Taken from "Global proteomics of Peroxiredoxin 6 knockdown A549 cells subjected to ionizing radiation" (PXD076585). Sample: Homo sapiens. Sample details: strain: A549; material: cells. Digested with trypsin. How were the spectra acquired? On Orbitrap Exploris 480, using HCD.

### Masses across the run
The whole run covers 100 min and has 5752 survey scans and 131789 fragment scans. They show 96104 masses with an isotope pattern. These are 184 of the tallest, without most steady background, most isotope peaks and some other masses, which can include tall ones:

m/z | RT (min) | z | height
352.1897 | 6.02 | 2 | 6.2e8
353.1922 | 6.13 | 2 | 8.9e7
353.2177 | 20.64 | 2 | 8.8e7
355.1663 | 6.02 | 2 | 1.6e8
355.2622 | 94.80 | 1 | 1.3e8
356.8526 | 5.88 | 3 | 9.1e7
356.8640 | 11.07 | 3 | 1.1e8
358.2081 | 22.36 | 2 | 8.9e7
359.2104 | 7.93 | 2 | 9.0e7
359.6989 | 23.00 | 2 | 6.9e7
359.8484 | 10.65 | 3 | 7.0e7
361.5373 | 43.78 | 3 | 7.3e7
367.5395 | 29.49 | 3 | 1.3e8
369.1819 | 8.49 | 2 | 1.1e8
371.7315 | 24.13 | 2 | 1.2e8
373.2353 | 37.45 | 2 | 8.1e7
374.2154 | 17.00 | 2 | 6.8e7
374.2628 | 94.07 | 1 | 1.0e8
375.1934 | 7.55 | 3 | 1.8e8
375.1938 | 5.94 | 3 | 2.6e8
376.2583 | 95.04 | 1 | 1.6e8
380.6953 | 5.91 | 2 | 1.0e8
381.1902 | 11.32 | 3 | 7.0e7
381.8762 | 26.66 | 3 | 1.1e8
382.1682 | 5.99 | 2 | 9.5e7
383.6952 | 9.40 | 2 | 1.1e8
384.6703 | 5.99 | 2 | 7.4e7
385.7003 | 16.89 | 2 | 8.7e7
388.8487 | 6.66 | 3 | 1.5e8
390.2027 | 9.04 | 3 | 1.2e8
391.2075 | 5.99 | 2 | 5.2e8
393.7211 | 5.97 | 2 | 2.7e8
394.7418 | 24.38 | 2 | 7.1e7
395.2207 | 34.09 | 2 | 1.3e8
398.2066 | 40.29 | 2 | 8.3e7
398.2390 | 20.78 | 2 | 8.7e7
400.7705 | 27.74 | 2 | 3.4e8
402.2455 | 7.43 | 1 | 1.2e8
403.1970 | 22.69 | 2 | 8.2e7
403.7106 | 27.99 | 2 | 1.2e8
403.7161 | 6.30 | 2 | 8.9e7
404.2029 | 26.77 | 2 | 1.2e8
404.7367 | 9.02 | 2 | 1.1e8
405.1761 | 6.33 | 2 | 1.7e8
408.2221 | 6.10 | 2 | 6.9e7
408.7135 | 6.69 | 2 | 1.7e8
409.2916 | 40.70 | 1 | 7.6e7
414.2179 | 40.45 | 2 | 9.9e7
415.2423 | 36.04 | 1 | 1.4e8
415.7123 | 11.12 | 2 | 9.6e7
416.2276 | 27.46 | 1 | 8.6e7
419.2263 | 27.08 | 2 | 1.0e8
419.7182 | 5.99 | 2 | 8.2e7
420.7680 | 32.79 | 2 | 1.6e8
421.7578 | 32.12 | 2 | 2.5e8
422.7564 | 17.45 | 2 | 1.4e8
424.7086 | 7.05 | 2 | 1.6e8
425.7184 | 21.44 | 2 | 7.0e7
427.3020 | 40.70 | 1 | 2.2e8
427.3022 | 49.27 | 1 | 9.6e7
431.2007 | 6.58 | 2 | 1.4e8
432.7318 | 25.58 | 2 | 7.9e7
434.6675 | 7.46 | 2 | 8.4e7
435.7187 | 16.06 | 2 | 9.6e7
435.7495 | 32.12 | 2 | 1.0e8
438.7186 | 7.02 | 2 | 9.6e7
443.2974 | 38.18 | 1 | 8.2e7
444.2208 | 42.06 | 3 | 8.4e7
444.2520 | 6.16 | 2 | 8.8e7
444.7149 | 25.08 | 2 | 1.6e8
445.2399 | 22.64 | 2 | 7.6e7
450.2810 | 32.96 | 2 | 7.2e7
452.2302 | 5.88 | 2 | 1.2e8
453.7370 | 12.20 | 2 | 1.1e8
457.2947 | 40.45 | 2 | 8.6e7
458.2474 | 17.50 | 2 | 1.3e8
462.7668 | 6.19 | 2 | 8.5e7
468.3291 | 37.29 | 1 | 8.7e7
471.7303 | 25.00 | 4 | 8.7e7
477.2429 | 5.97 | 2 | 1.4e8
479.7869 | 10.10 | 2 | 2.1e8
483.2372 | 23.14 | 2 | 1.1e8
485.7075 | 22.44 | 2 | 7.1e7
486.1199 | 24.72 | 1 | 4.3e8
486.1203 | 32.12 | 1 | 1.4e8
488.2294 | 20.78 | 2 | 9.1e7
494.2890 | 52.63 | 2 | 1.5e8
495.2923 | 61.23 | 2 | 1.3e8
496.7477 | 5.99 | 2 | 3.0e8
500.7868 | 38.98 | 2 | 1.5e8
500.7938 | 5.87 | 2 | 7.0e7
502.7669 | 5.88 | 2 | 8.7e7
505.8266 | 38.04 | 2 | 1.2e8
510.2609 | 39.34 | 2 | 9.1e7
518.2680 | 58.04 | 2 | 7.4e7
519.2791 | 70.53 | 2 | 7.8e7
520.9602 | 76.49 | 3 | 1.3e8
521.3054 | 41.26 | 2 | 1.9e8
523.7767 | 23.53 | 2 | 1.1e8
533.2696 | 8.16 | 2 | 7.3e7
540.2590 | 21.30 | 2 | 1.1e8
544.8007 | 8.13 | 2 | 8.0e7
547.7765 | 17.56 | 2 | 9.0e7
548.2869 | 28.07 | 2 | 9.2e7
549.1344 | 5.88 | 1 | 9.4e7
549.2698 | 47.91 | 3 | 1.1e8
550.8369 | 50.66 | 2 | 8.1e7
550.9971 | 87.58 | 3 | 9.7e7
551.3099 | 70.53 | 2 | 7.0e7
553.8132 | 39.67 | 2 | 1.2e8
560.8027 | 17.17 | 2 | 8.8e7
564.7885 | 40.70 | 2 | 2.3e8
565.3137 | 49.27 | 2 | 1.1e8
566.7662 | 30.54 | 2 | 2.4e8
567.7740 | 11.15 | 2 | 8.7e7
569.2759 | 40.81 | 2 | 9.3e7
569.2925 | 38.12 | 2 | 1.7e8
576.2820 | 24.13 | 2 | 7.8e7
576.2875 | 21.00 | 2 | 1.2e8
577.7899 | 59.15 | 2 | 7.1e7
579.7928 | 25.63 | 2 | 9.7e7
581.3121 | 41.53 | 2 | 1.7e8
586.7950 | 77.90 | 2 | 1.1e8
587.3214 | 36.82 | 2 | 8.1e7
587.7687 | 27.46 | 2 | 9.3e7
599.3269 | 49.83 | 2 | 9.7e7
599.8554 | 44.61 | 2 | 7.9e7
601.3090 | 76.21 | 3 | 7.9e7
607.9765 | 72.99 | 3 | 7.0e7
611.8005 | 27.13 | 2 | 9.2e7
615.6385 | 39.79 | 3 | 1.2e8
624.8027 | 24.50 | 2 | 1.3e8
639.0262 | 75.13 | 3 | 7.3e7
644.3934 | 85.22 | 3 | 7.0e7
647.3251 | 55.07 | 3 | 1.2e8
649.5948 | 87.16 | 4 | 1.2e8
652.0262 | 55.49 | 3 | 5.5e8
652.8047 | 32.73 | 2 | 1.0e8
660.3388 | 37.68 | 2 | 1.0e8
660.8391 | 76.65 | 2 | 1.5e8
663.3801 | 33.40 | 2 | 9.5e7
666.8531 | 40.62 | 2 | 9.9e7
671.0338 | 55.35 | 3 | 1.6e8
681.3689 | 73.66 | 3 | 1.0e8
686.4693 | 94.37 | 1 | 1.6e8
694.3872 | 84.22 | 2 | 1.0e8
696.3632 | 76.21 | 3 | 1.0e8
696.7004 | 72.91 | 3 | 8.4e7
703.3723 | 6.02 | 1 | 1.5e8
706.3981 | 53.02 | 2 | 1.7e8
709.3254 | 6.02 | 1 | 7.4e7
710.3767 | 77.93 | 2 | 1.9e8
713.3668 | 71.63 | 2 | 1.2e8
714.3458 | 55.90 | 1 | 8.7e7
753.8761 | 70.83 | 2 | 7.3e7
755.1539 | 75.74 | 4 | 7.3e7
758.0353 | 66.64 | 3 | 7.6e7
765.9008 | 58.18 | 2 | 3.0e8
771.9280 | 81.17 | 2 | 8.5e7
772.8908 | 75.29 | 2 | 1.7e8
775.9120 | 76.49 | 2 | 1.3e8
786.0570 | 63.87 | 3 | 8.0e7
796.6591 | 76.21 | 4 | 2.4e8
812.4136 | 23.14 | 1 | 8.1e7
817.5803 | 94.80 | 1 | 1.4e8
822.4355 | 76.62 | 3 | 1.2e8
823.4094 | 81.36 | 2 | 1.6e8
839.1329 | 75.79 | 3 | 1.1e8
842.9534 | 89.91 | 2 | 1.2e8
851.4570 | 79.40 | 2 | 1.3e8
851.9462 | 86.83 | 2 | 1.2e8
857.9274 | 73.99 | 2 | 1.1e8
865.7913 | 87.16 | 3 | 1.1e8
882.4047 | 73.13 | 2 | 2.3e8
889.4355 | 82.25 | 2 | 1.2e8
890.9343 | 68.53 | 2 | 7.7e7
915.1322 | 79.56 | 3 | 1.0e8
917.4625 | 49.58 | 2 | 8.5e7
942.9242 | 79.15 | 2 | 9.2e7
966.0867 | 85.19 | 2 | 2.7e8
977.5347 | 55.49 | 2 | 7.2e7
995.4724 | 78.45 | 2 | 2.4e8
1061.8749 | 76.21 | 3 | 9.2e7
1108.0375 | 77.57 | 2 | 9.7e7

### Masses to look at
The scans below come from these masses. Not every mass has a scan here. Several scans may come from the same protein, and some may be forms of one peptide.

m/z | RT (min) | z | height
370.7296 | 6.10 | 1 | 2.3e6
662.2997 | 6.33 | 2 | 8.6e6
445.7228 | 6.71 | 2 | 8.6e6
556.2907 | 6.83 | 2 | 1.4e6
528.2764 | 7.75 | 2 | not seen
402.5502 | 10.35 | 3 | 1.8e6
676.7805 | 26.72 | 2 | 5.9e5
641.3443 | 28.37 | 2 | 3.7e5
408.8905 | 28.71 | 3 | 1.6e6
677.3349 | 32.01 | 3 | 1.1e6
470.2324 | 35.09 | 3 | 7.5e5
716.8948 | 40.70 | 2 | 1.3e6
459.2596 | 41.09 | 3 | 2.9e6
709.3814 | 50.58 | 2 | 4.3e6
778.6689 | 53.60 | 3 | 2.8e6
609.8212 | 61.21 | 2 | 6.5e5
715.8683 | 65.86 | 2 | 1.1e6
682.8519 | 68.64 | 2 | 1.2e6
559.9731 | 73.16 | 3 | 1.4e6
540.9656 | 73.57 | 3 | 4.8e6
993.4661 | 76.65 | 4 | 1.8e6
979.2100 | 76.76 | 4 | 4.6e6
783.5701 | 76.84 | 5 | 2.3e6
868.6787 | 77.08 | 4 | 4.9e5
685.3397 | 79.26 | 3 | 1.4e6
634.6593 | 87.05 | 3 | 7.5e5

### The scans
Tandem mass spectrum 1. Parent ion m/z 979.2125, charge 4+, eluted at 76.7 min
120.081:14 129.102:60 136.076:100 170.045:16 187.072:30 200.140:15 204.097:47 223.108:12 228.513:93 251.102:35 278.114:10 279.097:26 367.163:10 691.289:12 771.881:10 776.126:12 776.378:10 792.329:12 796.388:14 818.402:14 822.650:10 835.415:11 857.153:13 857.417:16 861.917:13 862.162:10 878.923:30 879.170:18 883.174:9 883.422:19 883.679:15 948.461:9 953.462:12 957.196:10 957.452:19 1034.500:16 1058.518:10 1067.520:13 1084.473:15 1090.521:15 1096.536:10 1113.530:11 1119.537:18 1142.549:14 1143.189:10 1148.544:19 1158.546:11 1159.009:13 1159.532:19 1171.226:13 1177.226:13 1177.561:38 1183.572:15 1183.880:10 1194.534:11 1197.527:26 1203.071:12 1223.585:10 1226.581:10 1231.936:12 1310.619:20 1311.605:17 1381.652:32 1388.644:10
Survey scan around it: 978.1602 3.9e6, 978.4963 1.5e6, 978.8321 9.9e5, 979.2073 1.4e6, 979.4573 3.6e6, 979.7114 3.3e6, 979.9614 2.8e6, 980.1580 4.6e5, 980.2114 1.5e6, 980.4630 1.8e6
Top hit: DYFGAHTYELLAKPGQFIHTNWTGHGGTVSSSSYNA
Estimated confidence: 90%
Alternatives: none in contention
From: 6-phosphogluconate dehydrogenase, decarboxylating (PGD, P52209)
Peak assignments: 204.097: y2; 367.163: y3; 1203.071: y23 2+; 279.097: b2; 691.289: b6; 792.329: b7; 1197.527: b10; 1310.619: b11; 1381.652: b12; 187.072: y2-NH3; 1194.534: y23-NH3 2+; 251.102: a2; 120.081: imm(F); 136.076: imm(Y)

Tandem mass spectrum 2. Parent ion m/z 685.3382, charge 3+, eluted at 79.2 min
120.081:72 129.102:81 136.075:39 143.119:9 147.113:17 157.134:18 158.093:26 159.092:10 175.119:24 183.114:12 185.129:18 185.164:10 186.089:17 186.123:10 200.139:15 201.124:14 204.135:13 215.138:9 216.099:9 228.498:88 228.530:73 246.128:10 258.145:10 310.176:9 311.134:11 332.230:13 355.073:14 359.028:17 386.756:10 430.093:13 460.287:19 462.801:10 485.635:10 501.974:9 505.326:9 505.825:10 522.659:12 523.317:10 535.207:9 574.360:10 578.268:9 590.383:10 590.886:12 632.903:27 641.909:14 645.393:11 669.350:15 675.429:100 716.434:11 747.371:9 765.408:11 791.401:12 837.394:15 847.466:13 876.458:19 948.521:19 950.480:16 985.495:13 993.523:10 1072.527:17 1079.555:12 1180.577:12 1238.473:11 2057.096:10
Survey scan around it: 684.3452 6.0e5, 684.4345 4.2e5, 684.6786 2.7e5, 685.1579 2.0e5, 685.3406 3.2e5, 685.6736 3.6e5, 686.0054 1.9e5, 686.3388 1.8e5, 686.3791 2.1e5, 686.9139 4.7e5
Top hit: NATNVEQAFMTMAAEIK(+57.02)K
Estimated confidence: 70%
Alternatives: none in contention
From: Ras-related protein Rab-1B (RAB1B, Q9H0U4) (or a close relative), if the peptide is right
Peak assignments: 147.113: y1; 332.230: y2; 574.360: y4; 645.393: y5; 716.434: y6; 847.466: y7; 948.521: y8; 1079.555: y9; 186.089: b2; 129.102: y1-H2O; 158.093: a2; 120.081: imm(F)

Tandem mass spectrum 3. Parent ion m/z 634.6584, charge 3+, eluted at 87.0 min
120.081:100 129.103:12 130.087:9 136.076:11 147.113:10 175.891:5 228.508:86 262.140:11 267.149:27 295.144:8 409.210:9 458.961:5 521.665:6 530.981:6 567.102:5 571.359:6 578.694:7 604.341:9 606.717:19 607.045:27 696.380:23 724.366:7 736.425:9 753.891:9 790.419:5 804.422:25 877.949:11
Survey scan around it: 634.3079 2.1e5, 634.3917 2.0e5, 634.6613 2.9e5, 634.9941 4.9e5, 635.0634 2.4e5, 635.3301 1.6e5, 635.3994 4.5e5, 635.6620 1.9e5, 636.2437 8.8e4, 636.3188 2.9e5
Top hit: FFTDLRDGIISDIFDK
Estimated confidence: 90%
Alternatives: none in contention
From: Interferon-induced, double-stranded RNA-activated protein kinase (EIF2AK2, P19525)
Peak assignments: 147.113: y1; 262.140: y2; 409.210: y3; 696.380: y12 2+; 753.891: y13 2+; 804.422: y14 2+; 877.949: y15 2+; 295.144: b2; 129.103: y1-H2O; 130.087: y1-NH3; 267.149: a2; 120.081: imm(F)

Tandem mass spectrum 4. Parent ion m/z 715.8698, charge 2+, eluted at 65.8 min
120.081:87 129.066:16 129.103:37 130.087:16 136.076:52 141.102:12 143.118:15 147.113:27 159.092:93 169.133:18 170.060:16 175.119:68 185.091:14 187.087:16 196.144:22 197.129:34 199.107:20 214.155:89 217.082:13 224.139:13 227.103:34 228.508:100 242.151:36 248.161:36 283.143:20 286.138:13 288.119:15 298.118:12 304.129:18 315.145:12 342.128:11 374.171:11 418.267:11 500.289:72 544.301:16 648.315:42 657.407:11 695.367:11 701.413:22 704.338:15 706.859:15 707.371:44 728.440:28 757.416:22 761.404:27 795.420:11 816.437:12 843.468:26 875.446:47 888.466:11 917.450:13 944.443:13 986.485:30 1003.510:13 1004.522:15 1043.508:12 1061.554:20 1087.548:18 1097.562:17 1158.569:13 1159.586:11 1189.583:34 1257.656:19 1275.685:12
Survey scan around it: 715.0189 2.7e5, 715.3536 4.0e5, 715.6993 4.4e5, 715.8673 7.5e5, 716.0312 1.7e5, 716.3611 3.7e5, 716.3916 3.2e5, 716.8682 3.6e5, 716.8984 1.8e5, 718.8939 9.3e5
Top hit: QIWQNLGLDDTK
Estimated confidence: 99%
Alternatives: none in contention
From: Alanine--tRNA ligase, cytoplasmic (AARS1, P49588)
Peak assignments: 147.113: y1; 248.161: y2; 648.315: y6; 761.404: y7; 875.446: y8; 1003.510: y9; 1189.583: y10; 242.151: b2; 129.103: y1-H2O; 130.087: y1-NH3; 986.485: y9-NH3; 224.139: b2-H2O; 214.155: a2; 706.859: precursor-H2O 2+; 286.138: int GLD; 159.092: imm(W); 1004.522: y9 iso1

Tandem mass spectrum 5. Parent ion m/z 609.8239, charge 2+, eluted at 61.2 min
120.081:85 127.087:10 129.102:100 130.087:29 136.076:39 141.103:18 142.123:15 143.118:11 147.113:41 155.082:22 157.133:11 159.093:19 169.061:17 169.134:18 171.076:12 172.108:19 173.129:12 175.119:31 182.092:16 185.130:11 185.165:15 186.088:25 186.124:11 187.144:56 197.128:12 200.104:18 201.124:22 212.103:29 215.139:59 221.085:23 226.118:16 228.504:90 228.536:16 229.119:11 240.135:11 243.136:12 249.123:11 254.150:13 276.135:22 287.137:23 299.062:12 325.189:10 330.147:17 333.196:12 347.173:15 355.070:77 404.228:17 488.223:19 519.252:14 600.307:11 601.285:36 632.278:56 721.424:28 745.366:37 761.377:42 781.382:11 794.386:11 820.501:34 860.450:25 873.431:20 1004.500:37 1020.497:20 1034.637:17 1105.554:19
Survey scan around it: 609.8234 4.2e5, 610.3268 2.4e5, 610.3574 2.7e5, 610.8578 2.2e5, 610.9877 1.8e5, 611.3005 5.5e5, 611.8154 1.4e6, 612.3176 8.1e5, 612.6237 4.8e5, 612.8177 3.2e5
Top hit: LTGSVLEDAWK
Estimated confidence: 99%
Alternatives: none in contention
From: Polyadenylate-binding protein-interacting protein 1 (PAIP1, Q9H074)
Peak assignments: 147.113: y1; 333.196: y2; 404.228: y3; 519.252: y4; 761.377: y6; 860.450: y7; 1004.500: y9; 1105.554: y10; 215.139: b2; 129.102: y1-H2O; 130.087: y1-NH3; 197.128: b2-H2O; 254.150: b3-H2O; 187.144: a2; 159.093: imm(W)

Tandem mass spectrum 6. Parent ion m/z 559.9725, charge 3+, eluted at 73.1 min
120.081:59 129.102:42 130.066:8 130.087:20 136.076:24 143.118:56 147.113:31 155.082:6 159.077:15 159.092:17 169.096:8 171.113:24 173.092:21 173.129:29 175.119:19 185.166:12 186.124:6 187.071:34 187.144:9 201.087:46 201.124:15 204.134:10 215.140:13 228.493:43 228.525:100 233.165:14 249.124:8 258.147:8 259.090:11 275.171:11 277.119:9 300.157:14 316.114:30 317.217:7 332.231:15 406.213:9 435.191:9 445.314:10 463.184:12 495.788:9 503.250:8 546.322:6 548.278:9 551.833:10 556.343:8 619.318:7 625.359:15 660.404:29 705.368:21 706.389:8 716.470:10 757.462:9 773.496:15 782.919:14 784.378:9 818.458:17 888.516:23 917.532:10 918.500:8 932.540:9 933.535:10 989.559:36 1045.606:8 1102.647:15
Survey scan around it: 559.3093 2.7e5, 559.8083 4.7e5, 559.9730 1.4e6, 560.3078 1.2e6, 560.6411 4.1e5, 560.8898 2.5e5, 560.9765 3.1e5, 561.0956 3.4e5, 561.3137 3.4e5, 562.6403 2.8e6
Top hit: IGEEFLTDLSQLK(+57.02)K
Estimated confidence: 75%
Alternatives: none in contention
From: Glycogen phosphorylase, brain form (PYGB, P11216), if the peptide is right
Peak assignments: 147.113: y1; 332.231: y2; 445.314: y3; 660.404: y5; 773.496: y6; 888.516: y7; 989.559: y8; 1102.647: y9; 551.833: y9 2+; 625.359: y10 2+; 782.919: y13 2+; 171.113: b2; 300.157: b3; 129.102: y1-H2O; 130.087: y1-NH3; 556.343: y4-NH3; 143.118: a2; 316.114: int GEE; 463.184: int GEEF; 120.081: imm(F)

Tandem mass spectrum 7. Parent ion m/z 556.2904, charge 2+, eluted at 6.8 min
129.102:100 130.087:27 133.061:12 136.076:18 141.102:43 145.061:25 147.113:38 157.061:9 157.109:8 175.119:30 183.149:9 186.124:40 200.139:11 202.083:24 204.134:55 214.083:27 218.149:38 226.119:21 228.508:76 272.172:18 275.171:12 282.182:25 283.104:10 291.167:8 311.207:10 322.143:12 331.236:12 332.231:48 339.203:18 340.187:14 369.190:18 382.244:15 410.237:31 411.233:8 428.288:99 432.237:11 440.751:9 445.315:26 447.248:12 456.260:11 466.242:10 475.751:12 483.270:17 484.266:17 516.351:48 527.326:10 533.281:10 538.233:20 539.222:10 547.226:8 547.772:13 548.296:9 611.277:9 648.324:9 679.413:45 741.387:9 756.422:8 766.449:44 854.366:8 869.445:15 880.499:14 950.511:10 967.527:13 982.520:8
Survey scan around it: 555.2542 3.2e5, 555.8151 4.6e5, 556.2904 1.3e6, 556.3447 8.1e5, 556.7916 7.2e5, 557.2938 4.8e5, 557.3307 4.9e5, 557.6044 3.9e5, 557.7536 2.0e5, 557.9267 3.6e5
Top hit: GSSNSYAIK(+57.02)K
Estimated confidence: 75%
Alternatives: none in contention
From: Small ribosomal subunit protein uS7 (RPS5, P46782), if the peptide is right
Peak assignments: 147.113: y1; 332.231: y2; 445.315: y3; 516.351: y4; 679.413: y5; 766.449: y6; 880.499: y7; 440.751: y7 2+; 967.527: y8; 484.266: y8 2+; 145.061: b2; 129.102: y1-H2O; 130.087: y1-NH3; 428.288: y3-NH3; 432.237: y7-NH3 2+; 475.751: y8-NH3 2+; 214.083: b3-H2O; 322.143: int SYA; 136.076: imm(Y)

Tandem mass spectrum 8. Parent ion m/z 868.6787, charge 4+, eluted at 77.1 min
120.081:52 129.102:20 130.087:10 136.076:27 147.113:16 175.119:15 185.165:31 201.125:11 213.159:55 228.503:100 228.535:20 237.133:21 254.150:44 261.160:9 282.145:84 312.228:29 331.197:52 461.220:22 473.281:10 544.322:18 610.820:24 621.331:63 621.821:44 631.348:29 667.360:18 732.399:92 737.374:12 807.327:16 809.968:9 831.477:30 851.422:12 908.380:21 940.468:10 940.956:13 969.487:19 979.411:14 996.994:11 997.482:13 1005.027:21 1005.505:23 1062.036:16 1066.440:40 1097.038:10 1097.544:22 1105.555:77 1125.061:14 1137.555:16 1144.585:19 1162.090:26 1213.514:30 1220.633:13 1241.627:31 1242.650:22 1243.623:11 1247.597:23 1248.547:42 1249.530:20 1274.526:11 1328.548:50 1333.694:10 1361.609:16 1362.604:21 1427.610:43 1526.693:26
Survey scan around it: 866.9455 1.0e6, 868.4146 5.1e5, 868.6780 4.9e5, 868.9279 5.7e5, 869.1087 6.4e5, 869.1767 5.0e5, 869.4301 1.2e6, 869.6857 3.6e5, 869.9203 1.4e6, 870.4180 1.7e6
Top hit: VHLAEKGDGAELIWDKDDPSAMDFVTSAANLR
Estimated confidence: 90%
Alternatives: none in contention
From: SUMO-activating enzyme subunit 2 (UBA2, Q9UBT2)
Peak assignments: 175.119: y1; 473.281: y4; 544.322: y5; 631.348: y6; 732.399: y7; 831.477: y8; 237.133: b2; 1220.633: b12; 610.820: b12 2+; 1333.694: b13; 667.360: b13 2+; 996.994: b18 2+; 1247.597: b23 2+; 1526.693: b29-H2O 2+; 120.081: imm(F)

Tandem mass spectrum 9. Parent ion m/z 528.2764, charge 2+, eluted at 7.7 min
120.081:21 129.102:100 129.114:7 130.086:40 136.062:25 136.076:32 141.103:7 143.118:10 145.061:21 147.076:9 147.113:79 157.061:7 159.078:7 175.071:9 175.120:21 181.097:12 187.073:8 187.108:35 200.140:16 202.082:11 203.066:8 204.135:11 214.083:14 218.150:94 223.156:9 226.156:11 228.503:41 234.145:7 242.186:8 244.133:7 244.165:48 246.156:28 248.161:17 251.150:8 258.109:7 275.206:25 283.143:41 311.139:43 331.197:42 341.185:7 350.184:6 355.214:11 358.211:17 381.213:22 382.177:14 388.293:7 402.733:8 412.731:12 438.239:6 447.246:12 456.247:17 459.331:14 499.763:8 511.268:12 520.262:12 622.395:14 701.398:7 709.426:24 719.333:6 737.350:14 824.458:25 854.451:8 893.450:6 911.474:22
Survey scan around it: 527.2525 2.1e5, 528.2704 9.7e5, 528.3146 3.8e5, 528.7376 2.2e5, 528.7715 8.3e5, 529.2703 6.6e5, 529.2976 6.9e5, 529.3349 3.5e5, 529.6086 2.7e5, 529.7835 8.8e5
Top hit: GSSN(+0.98)SYAIKK
Estimated confidence: 90%
Alternatives: none in contention
From: Small ribosomal subunit protein uS7 (RPS5, P46782)
Peak assignments: 147.113: y1; 275.206: y2; 388.293: y3; 459.331: y4; 622.395: y5; 709.426: y6; 355.214: y6 2+; 824.458: y7; 412.731: y7 2+; 911.474: y8; 456.247: y8 2+; 499.763: y9 2+; 145.061: b2; 129.102: y1-H2O; 130.086: y1-NH3; 447.246: y8-H2O 2+; 214.083: b3-H2O; 136.076: imm(Y)

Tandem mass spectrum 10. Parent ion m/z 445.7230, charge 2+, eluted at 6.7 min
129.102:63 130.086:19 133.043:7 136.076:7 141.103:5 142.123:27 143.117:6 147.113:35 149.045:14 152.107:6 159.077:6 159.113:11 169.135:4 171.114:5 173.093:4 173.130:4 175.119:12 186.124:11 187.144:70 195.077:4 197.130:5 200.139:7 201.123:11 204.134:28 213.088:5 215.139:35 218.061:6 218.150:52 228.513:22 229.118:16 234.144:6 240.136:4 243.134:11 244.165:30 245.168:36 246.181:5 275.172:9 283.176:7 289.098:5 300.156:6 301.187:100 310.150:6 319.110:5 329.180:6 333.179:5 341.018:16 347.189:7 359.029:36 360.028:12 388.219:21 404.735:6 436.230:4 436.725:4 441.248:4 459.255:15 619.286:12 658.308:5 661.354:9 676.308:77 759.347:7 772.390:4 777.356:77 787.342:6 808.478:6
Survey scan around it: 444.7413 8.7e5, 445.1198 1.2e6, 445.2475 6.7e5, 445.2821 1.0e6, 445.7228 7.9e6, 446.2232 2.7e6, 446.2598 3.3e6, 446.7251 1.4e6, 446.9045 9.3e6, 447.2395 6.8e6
Top hit: ITGC(+57.02)ASPGK
Estimated confidence: 99%
Alternatives: none in contention
From: T-complex protein 1 subunit delta (CCT4, P50991)
Peak assignments: 147.113: y1; 204.134: y2; 301.187: y3; 388.219: y4; 459.255: y5; 619.286: y6; 310.150: y6 2+; 676.308: y7; 777.356: y8; 215.139: b2; 129.102: y1-H2O; 130.086: y1-NH3; 186.124: y2-H2O; 283.176: y3-H2O; 441.248: y5-H2O; 759.347: y8-H2O; 197.130: b2-H2O; 187.144: a2; 244.165: a3; 159.077: int TG; 218.061: int GC(+57.02); 289.098: int GC(+57.02)A; 319.110: int TGC(+57.02); 133.043: imm(C(cam))

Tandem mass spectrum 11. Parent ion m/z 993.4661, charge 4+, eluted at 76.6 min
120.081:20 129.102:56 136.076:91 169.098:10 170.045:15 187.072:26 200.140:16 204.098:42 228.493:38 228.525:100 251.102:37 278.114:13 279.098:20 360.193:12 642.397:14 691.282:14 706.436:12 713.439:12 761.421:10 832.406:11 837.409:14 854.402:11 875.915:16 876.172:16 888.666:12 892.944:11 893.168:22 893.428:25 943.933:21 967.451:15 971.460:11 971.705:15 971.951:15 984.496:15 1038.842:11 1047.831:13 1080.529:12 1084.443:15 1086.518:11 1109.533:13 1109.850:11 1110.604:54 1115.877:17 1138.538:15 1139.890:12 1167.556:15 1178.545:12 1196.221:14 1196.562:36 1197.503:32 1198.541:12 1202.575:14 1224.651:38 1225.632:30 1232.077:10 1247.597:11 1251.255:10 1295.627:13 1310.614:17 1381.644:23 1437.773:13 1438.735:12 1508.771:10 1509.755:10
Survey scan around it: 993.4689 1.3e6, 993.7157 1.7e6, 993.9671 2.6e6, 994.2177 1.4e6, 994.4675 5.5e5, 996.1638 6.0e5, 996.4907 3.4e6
Top hit: DYFGAHTYELLAKPGQFIHTNWTGH(+57.02)GGTVSSSSYNA
Estimated confidence: 20%
Alternatives: DYFGAHTYELLAKPGQFIH(+57.02)TNWTGHGGTVSSSSYNA (prob. 10%); DYFGAHTYELLAK(+57.02)PGQFIHTNWTGHGGTVSSSSYNA (prob. 5%)
The site of the modification is ambiguous.
From: 6-phosphogluconate dehydrogenase, decarboxylating (PGD, P52209), if the peptide is right
Peak assignments (top candidate): 204.098: y2; 1139.890: y31 3+; 279.098: b2; 691.282: b6; 1084.443: b9; 1197.503: b10; 1310.614: b11; 1381.644: b12; 1509.755: b13; 832.406: b15 2+; 1202.575: b21 2+; 1295.627: b22 2+; 187.072: y2-NH3; 1086.518: b19-NH3 2+; 251.102: a2; 120.081: imm(F); 136.076: imm(Y)

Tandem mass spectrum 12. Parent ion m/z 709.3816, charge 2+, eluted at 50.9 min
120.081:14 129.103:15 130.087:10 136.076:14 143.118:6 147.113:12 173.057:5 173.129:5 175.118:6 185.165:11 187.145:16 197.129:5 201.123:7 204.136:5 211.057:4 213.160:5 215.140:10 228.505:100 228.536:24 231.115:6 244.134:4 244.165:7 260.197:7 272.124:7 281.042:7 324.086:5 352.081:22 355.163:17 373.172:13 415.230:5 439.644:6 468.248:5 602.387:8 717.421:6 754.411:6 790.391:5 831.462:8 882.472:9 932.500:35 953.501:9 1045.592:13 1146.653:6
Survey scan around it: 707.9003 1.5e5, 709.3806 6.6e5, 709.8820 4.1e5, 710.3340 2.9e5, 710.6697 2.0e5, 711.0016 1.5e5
Top hit: GDVTITNDGATILK
Estimated confidence: 99%
Alternatives: none in contention
From: T-complex protein 1 subunit delta (CCT4, P50991) (or a close relative)
Peak assignments: 147.113: y1; 260.197: y2; 602.387: y6; 717.421: y7; 831.462: y8; 932.500: y9; 1045.592: y10; 1146.653: y11; 173.057: b2; 272.124: b3; 373.172: b4; 129.103: y1-H2O; 130.087: y1-NH3; 355.163: b4-H2O; 468.248: b5-H2O; 244.134: a3

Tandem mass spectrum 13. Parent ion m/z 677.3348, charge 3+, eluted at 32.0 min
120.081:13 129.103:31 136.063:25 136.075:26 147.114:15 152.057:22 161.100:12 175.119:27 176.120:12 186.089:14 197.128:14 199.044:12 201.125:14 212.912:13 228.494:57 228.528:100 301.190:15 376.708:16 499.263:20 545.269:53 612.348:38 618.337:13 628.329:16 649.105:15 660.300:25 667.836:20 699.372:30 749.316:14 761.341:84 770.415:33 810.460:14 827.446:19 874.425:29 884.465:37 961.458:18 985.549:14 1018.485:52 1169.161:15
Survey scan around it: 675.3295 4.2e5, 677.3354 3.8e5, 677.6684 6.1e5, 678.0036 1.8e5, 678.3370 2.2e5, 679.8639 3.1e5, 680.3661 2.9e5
Top hit: RVQDLSAGGQGSLTDSGPER
Estimated confidence: 99%
Alternatives: none in contention
From: Alpha-taxilin (TXLNA, P40222)
Peak assignments: 175.119: y1; 545.269: y5; 660.300: y6; 761.341: y7; 874.425: y8; 961.458: y9; 1018.485: y10; 499.263: b4; 612.348: b5; 699.372: b6; 770.415: b7; 827.446: b8; 884.465: b9; 376.708: b7-H2O 2+; 186.089: int GQ; 201.125: int LS

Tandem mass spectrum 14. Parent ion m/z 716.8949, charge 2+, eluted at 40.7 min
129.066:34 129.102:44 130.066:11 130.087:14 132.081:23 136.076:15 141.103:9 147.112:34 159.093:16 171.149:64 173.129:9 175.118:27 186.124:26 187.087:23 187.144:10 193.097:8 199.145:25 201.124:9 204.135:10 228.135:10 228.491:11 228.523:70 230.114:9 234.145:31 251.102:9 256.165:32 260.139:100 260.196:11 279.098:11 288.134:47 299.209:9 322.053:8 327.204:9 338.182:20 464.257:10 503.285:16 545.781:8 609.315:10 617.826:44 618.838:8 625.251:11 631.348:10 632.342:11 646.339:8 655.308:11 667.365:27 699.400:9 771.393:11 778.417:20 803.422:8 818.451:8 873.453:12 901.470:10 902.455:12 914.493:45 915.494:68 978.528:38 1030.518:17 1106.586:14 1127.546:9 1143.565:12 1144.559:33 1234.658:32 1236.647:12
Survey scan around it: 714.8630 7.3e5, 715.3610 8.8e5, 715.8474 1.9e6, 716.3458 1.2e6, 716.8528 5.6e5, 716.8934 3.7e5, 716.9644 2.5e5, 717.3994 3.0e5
Top hit: VVGAQSLK(+57.02)EMVSK
Estimated confidence: 45%
Alternatives: VVGAQSLKE(+57.02)MVSK (prob. 15%); VVGAQSLKEM(+57.02)VSK (prob. 10%)
The site of the modification is ambiguous.
From: 6-phosphogluconate dehydrogenase, decarboxylating (PGD, P52209), if the peptide is right
Peak assignments (top candidate): 147.112: y1; 234.145: y2; 464.257: y4; 778.417: y6; 978.528: y8; 1106.586: y9; 1234.658: y11; 617.826: y11 2+; 667.365: y12 2+; 199.145: b2; 256.165: b3; 327.204: b4; 129.102: y1-H2O; 130.087: y1-NH3; 609.315: y11-NH3 2+; 171.149: a2; 299.209: a4; 228.135: int VGA

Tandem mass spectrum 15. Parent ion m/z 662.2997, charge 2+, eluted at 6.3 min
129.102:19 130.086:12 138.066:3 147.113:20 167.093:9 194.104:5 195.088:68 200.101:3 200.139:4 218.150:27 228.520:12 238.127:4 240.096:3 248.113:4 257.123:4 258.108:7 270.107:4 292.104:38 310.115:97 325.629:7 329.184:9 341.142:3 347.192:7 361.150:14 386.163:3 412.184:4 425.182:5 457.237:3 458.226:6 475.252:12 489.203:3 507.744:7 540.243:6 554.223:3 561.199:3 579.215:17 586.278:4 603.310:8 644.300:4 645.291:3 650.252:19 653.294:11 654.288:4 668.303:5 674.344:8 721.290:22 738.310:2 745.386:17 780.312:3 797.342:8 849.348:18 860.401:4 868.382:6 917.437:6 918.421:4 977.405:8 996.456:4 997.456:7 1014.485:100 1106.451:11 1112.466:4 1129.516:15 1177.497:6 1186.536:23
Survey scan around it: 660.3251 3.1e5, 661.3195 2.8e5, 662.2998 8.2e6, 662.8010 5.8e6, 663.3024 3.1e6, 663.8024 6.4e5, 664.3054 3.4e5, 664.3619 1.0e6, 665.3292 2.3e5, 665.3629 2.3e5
Top hit: HGDPGDAAQQEAK
Estimated confidence: 99%
Alternatives: none in contention
From: Programmed cell death protein 5 (PDCD5, O14737)
Peak assignments: 147.113: y1; 218.150: y2; 347.192: y3; 475.252: y4; 603.310: y5; 674.344: y6; 745.386: y7; 860.401: y8; 917.437: y9; 1014.485: y10; 507.744: y10 2+; 1129.516: y11; 1186.536: y12; 195.088: b2; 310.115: b3; 579.215: b6; 650.252: b7; 325.629: b7 2+; 721.290: b8; 361.150: b8 2+; 849.348: b9; 425.182: b9 2+; 977.405: b10; 489.203: b10 2+; 1106.451: b11; 1177.497: b12; 129.102: y1-H2O; 130.086: y1-NH3; 200.139: y2-H2O; 329.184: y3-H2O; 457.237: y4-H2O; 458.226: y4-NH3; 586.278: y5-NH3; 997.456: y10-NH3; 292.104: b3-H2O; 561.199: b6-H2O; 167.093: a2; 653.294: precursor-H2O 2+; 200.101: int AQ; 240.096: int QE-H2O; 257.123: int QQ; 258.108: int QE; 270.107: int GDP; 412.184: int PGDAA; 540.243: int PGDAAQ

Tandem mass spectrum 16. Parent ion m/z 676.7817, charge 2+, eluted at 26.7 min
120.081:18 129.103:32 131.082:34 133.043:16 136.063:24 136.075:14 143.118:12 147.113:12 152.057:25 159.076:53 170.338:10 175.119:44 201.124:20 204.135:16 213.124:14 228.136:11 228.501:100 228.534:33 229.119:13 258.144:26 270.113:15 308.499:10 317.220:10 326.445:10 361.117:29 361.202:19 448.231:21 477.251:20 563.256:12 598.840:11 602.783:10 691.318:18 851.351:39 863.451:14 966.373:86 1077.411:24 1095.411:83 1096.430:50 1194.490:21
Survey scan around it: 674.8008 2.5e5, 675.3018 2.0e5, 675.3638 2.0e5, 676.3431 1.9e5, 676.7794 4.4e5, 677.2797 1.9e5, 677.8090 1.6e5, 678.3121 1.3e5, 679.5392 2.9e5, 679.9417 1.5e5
Top hit: SAVEN(+0.98)C(+57.02)QDSWR
Estimated confidence: 99%
Alternatives: none in contention
From: 6-phosphogluconate dehydrogenase, decarboxylating (PGD, P52209)
Peak assignments: 175.119: y1; 361.202: y2; 448.231: y3; 563.256: y4; 691.318: y5; 851.351: y6; 966.373: y7; 1095.411: y8; 1194.490: y9; 159.076: b2; 258.144: b3; 1077.411: y8-H2O; 131.082: a2; 201.124: int VE-CO; 229.119: int VE; 133.043: imm(C(cam))

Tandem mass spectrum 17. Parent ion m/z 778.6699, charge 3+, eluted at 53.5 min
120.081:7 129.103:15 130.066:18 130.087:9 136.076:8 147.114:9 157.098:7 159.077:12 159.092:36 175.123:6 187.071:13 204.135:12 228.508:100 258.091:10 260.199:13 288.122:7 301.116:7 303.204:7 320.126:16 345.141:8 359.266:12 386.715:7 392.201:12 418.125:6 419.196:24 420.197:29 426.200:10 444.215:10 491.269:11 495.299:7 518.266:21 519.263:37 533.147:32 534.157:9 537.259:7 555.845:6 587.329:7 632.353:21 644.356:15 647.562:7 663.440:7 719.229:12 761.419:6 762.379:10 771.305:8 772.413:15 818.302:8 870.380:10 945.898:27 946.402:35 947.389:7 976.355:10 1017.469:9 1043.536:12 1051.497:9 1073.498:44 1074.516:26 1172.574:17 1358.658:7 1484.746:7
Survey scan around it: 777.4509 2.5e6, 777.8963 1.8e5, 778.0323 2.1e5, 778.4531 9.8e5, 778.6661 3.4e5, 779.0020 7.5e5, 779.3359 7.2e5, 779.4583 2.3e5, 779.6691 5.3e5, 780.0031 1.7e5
Top hit: VGTGEPC(+57.02)C(+57.02)DWVGDEGAGH(+57.02)FVK
Estimated confidence: 30%
Alternatives: none in contention
From: 6-phosphogluconate dehydrogenase, decarboxylating (PGD, P52209), if the peptide is right
Peak assignments: 147.114: y1; 587.329: y4; 644.356: y5; 772.413: y7; 386.715: y7 2+; 1073.498: y10; 537.259: y10 2+; 1172.574: y11; 1358.658: y12; 945.898: y16 2+; 157.098: b2; 444.215: b5; 976.355: b9; 130.087: y1-NH3; 426.200: b5-H2O; 129.103: a2; 288.122: int TGE; 345.141: int GTGE; 418.125: int PC(+57.02)C(+57.02); 533.147: int PC(+57.02)C(+57.02)D; 719.229: int PC(+57.02)C(+57.02)DW; 818.302: int PC(+57.02)C(+57.02)DWV; 120.081: imm(F); 159.092: imm(W); 946.402: y16 2+ iso1

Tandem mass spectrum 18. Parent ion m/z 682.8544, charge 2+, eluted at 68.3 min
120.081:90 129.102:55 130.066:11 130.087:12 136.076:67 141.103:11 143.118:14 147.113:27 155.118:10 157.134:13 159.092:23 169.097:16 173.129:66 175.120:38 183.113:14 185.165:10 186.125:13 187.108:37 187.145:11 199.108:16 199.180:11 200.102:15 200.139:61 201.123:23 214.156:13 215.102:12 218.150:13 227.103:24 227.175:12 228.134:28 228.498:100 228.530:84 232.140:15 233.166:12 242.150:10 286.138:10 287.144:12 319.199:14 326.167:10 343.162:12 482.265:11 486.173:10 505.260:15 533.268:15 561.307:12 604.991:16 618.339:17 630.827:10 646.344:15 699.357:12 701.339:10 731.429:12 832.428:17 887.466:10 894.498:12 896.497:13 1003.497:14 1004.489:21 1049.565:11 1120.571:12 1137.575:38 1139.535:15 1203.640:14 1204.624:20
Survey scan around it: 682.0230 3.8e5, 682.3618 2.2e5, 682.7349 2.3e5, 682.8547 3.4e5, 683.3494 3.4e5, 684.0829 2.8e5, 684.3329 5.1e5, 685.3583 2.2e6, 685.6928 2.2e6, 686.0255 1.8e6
Top hit: (+57.02)-AVENYLIQMAR
Estimated confidence: 65%
Alternatives: none in contention
From: Programmed cell death protein 5 (PDCD5, O14737), if the peptide is right
Peak assignments: 175.120: y1; 505.260: y4; 618.339: y5; 731.429: y6; 894.498: y7; 1137.575: y9; 228.134: b2; 200.139: a2; 343.162: int VEN; 136.076: imm(Y)

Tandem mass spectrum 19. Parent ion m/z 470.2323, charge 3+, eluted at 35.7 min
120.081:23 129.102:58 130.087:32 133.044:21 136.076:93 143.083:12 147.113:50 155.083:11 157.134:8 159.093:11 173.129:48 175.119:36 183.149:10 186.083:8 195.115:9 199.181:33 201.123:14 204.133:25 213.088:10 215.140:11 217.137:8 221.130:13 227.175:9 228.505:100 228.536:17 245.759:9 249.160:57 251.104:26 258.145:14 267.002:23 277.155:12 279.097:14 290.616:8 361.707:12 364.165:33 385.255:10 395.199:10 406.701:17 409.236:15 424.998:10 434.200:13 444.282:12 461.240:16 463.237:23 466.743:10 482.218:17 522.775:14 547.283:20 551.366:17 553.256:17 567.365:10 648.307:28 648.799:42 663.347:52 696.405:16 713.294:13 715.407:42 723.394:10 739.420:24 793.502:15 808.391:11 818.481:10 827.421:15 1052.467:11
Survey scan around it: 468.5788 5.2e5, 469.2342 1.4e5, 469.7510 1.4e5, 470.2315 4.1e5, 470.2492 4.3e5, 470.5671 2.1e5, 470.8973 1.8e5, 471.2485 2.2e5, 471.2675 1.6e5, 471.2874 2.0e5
Top hit: LSRPLEC(+57.02)AC(+57.02)FR
Estimated confidence: 99%
Alternatives: none in contention
From: Ras-related GTP-binding protein A (RRAGA, Q7L523)
Peak assignments: 175.119: y1; 482.218: y3; 553.256: y4; 713.294: y5; 1052.467: y8; 648.307: y10 2+; 201.123: b2; 567.365: b5; 696.405: b6; 173.129: a2; 120.081: imm(F); 133.044: imm(C(cam))

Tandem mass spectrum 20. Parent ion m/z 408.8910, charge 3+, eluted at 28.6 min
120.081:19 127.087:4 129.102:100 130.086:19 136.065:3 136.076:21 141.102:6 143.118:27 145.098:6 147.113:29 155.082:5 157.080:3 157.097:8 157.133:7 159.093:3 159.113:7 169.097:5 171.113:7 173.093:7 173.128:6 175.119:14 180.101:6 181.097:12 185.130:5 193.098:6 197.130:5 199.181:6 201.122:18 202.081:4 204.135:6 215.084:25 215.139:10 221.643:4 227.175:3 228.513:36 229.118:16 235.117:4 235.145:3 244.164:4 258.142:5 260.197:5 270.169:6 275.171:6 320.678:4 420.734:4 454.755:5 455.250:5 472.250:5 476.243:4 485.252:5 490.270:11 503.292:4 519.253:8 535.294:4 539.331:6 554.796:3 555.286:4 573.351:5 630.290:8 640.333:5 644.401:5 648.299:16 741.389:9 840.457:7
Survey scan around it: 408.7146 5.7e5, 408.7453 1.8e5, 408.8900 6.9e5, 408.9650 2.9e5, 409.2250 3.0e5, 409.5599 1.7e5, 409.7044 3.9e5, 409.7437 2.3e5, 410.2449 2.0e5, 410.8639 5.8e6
Top hit: GVVEVTHDLQK
Estimated confidence: 99%
Alternatives: none in contention
From: Serpin H1 (SERPINH1, P50454)
Peak assignments: 147.113: y1; 275.171: y2; 503.292: y4; 640.333: y5; 320.678: y5 2+; 741.389: y6; 840.457: y7; 420.734: y7 2+; 485.252: y8 2+; 157.097: b2; 130.086: y1-NH3; 258.142: y2-NH3; 476.243: y8-H2O 2+; 129.102: a2

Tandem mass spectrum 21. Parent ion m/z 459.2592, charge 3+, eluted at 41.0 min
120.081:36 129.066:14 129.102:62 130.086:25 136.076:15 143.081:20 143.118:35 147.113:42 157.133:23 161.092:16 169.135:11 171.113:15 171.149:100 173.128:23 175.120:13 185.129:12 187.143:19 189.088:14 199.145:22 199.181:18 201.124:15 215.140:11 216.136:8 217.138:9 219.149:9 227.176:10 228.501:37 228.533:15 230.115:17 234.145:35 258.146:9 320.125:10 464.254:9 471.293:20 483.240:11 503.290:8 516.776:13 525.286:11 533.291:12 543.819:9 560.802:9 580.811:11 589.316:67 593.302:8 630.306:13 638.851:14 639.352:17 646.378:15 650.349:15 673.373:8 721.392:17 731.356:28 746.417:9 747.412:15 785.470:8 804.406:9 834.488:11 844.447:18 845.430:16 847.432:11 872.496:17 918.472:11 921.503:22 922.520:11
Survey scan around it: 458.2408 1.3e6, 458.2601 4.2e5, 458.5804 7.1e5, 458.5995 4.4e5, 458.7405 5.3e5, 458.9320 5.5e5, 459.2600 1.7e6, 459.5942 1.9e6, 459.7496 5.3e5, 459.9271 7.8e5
Top hit: VVGAQSLKEMVSK
Estimated confidence: 99%
Alternatives: none in contention
From: 6-phosphogluconate dehydrogenase, decarboxylating (PGD, P52209)
Peak assignments: 147.113: y1; 234.145: y2; 464.254: y4; 593.302: y5; 721.392: y6; 921.503: y8; 525.286: y9 2+; 560.802: y10 2+; 589.316: y11 2+; 638.851: y12 2+; 199.145: b2; 129.102: y1-H2O; 130.086: y1-NH3; 216.136: y2-H2O; 516.776: y9-NH3 2+; 171.149: a2; 639.352: y12 2+ iso1

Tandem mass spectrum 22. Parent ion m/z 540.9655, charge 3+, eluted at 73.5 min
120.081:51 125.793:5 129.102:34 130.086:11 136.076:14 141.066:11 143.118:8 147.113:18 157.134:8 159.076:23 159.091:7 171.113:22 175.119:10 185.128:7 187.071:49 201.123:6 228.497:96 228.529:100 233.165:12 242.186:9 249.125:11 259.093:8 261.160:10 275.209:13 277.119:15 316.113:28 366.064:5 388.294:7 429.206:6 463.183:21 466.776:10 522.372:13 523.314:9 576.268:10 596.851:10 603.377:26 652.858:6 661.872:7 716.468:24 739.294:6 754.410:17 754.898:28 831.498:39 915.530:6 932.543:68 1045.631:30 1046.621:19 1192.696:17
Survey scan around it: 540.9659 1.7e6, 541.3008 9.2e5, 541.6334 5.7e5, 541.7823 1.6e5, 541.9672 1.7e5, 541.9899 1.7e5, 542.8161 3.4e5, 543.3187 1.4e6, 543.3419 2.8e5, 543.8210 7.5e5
Top hit: IGEEFLTDLSQLKK
Estimated confidence: 99%
Alternatives: none in contention
From: Glycogen phosphorylase, brain form (PYGB, P11216)
Peak assignments: 147.113: y1; 275.209: y2; 388.294: y3; 603.377: y5; 716.468: y6; 831.498: y7; 932.543: y8; 466.776: y8 2+; 1045.631: y9; 523.314: y9 2+; 1192.696: y10; 596.851: y10 2+; 754.410: y13 2+; 171.113: b2; 429.206: b4; 576.268: b5; 129.102: y1-H2O; 130.086: y1-NH3; 915.530: y8-NH3; 652.858: y11-NH3 2+; 143.118: a2; 159.076: int GE-CO; 187.071: int GE; 201.123: int LS; 233.165: int FL-CO; 242.186: int LK; 249.125: int EF-CO; 259.093: int EE; 261.160: int FL; 277.119: int EF; 316.113: int GEE; 463.183: int GEEF; 120.081: imm(F)

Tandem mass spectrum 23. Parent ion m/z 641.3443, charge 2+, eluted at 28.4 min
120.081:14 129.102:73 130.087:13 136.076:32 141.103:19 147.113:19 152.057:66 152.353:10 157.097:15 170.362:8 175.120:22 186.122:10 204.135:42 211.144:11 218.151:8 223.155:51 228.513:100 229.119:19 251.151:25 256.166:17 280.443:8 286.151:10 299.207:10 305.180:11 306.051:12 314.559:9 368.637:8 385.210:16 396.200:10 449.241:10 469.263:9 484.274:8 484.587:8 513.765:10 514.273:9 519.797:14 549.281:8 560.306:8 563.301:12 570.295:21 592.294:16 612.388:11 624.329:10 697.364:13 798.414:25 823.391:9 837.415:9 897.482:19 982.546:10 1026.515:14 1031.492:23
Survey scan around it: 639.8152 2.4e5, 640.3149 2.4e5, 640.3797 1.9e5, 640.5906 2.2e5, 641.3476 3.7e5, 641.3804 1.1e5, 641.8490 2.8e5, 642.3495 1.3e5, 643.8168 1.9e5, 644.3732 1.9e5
Top hit: GVVEVTHD(+57.02)LQK
Estimated confidence: 45%
Alternatives: none in contention
From: Serpin H1 (SERPINH1, P50454), if the peptide is right
Peak assignments: 147.113: y1; 560.306: y4; 697.364: y5; 798.414: y6; 897.482: y7; 449.241: y7 2+; 1026.515: y8; 513.765: y8 2+; 563.301: y9 2+; 157.097: b2; 256.166: b3; 385.210: b4; 484.274: b5; 130.087: y1-NH3; 129.102: a2

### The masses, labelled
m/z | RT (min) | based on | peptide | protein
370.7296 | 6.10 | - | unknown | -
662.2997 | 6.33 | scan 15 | HGDPGDAAQQEAK | PDCD5
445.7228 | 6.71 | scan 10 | ITGC(+57.02)ASPGK | CCT4
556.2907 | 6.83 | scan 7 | GSSNSYAIK(+57.02)K (uncertain) | RPS5, if the peptide is right
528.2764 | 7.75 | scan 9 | GSSN(+0.98)SYAIKK | RPS5
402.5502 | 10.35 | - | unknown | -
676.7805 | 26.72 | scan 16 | SAVEN(+0.98)C(+57.02)QDSWR | PGD
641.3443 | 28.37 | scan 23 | GVVEVTHD(+57.02)LQK (only a guess) | SERPINH1, if the peptide is right
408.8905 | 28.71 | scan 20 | GVVEVTHDLQK | SERPINH1
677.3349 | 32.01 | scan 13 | RVQDLSAGGQGSLTDSGPER | TXLNA
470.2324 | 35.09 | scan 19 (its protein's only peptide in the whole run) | LSRPLEC(+57.02)AC(+57.02)FR | RRAGA (rests on one peptide)
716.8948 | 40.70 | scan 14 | VVGAQSLK(+57.02)EMVSK (only a guess) | PGD, if the peptide is right
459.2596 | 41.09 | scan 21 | VVGAQSLKEMVSK | PGD
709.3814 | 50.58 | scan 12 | GDVTITNDGATILK | CCT4 (or a close relative)
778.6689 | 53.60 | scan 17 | VGTGEPC(+57.02)C(+57.02)DWVGDEGAGH(+57.02)FVK (only a guess) | PGD, if the peptide is right
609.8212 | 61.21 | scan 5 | LTGSVLEDAWK | PAIP1
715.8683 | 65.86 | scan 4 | QIWQNLGLDDTK | AARS1
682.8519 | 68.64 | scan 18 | (+57.02)-AVENYLIQMAR (uncertain) | PDCD5, if the peptide is right
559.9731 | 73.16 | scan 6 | IGEEFLTDLSQLK(+57.02)K (uncertain) | PYGB, if the peptide is right
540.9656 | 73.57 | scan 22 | IGEEFLTDLSQLKK | PYGB
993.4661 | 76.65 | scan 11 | DYFGAHTYELLAKPGQFIHTNWTGH(+57.02)GGTVSSSSYNA (only a guess) | PGD, if the peptide is right
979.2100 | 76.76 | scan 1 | DYFGAHTYELLAKPGQFIHTNWTGHGGTVSSSSYNA | PGD
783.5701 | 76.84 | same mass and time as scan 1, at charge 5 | DYFGAHTYELLAKPGQFIHTNWTGHGGTVSSSSYNA | PGD
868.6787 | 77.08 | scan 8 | VHLAEKGDGAELIWDKDDPSAMDFVTSAANLR | UBA2
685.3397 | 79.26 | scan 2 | NATNVEQAFMTMAAEIK(+57.02)K (uncertain) | RAB1B (or a close relative), if the peptide is right
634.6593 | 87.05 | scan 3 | FFTDLRDGIISDIFDK | EIF2AK2

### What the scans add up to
- Scans 1, 16 and 21: 3 peptides of 6-phosphogluconate dehydrogenase, decarboxylating (PGD, P52209). These scans cover residues 52-64, 397-407 and 448-483 of its 483 residues. Scans 11, 14 and 17 may belong here too.
- Scans 10 and 12: 2 peptides of T-complex protein 1 subunit delta (CCT4, P50991). These scans cover residues 66-79 and 376-384 of its 539 residues. 1 of the peptides could also come from a close relative.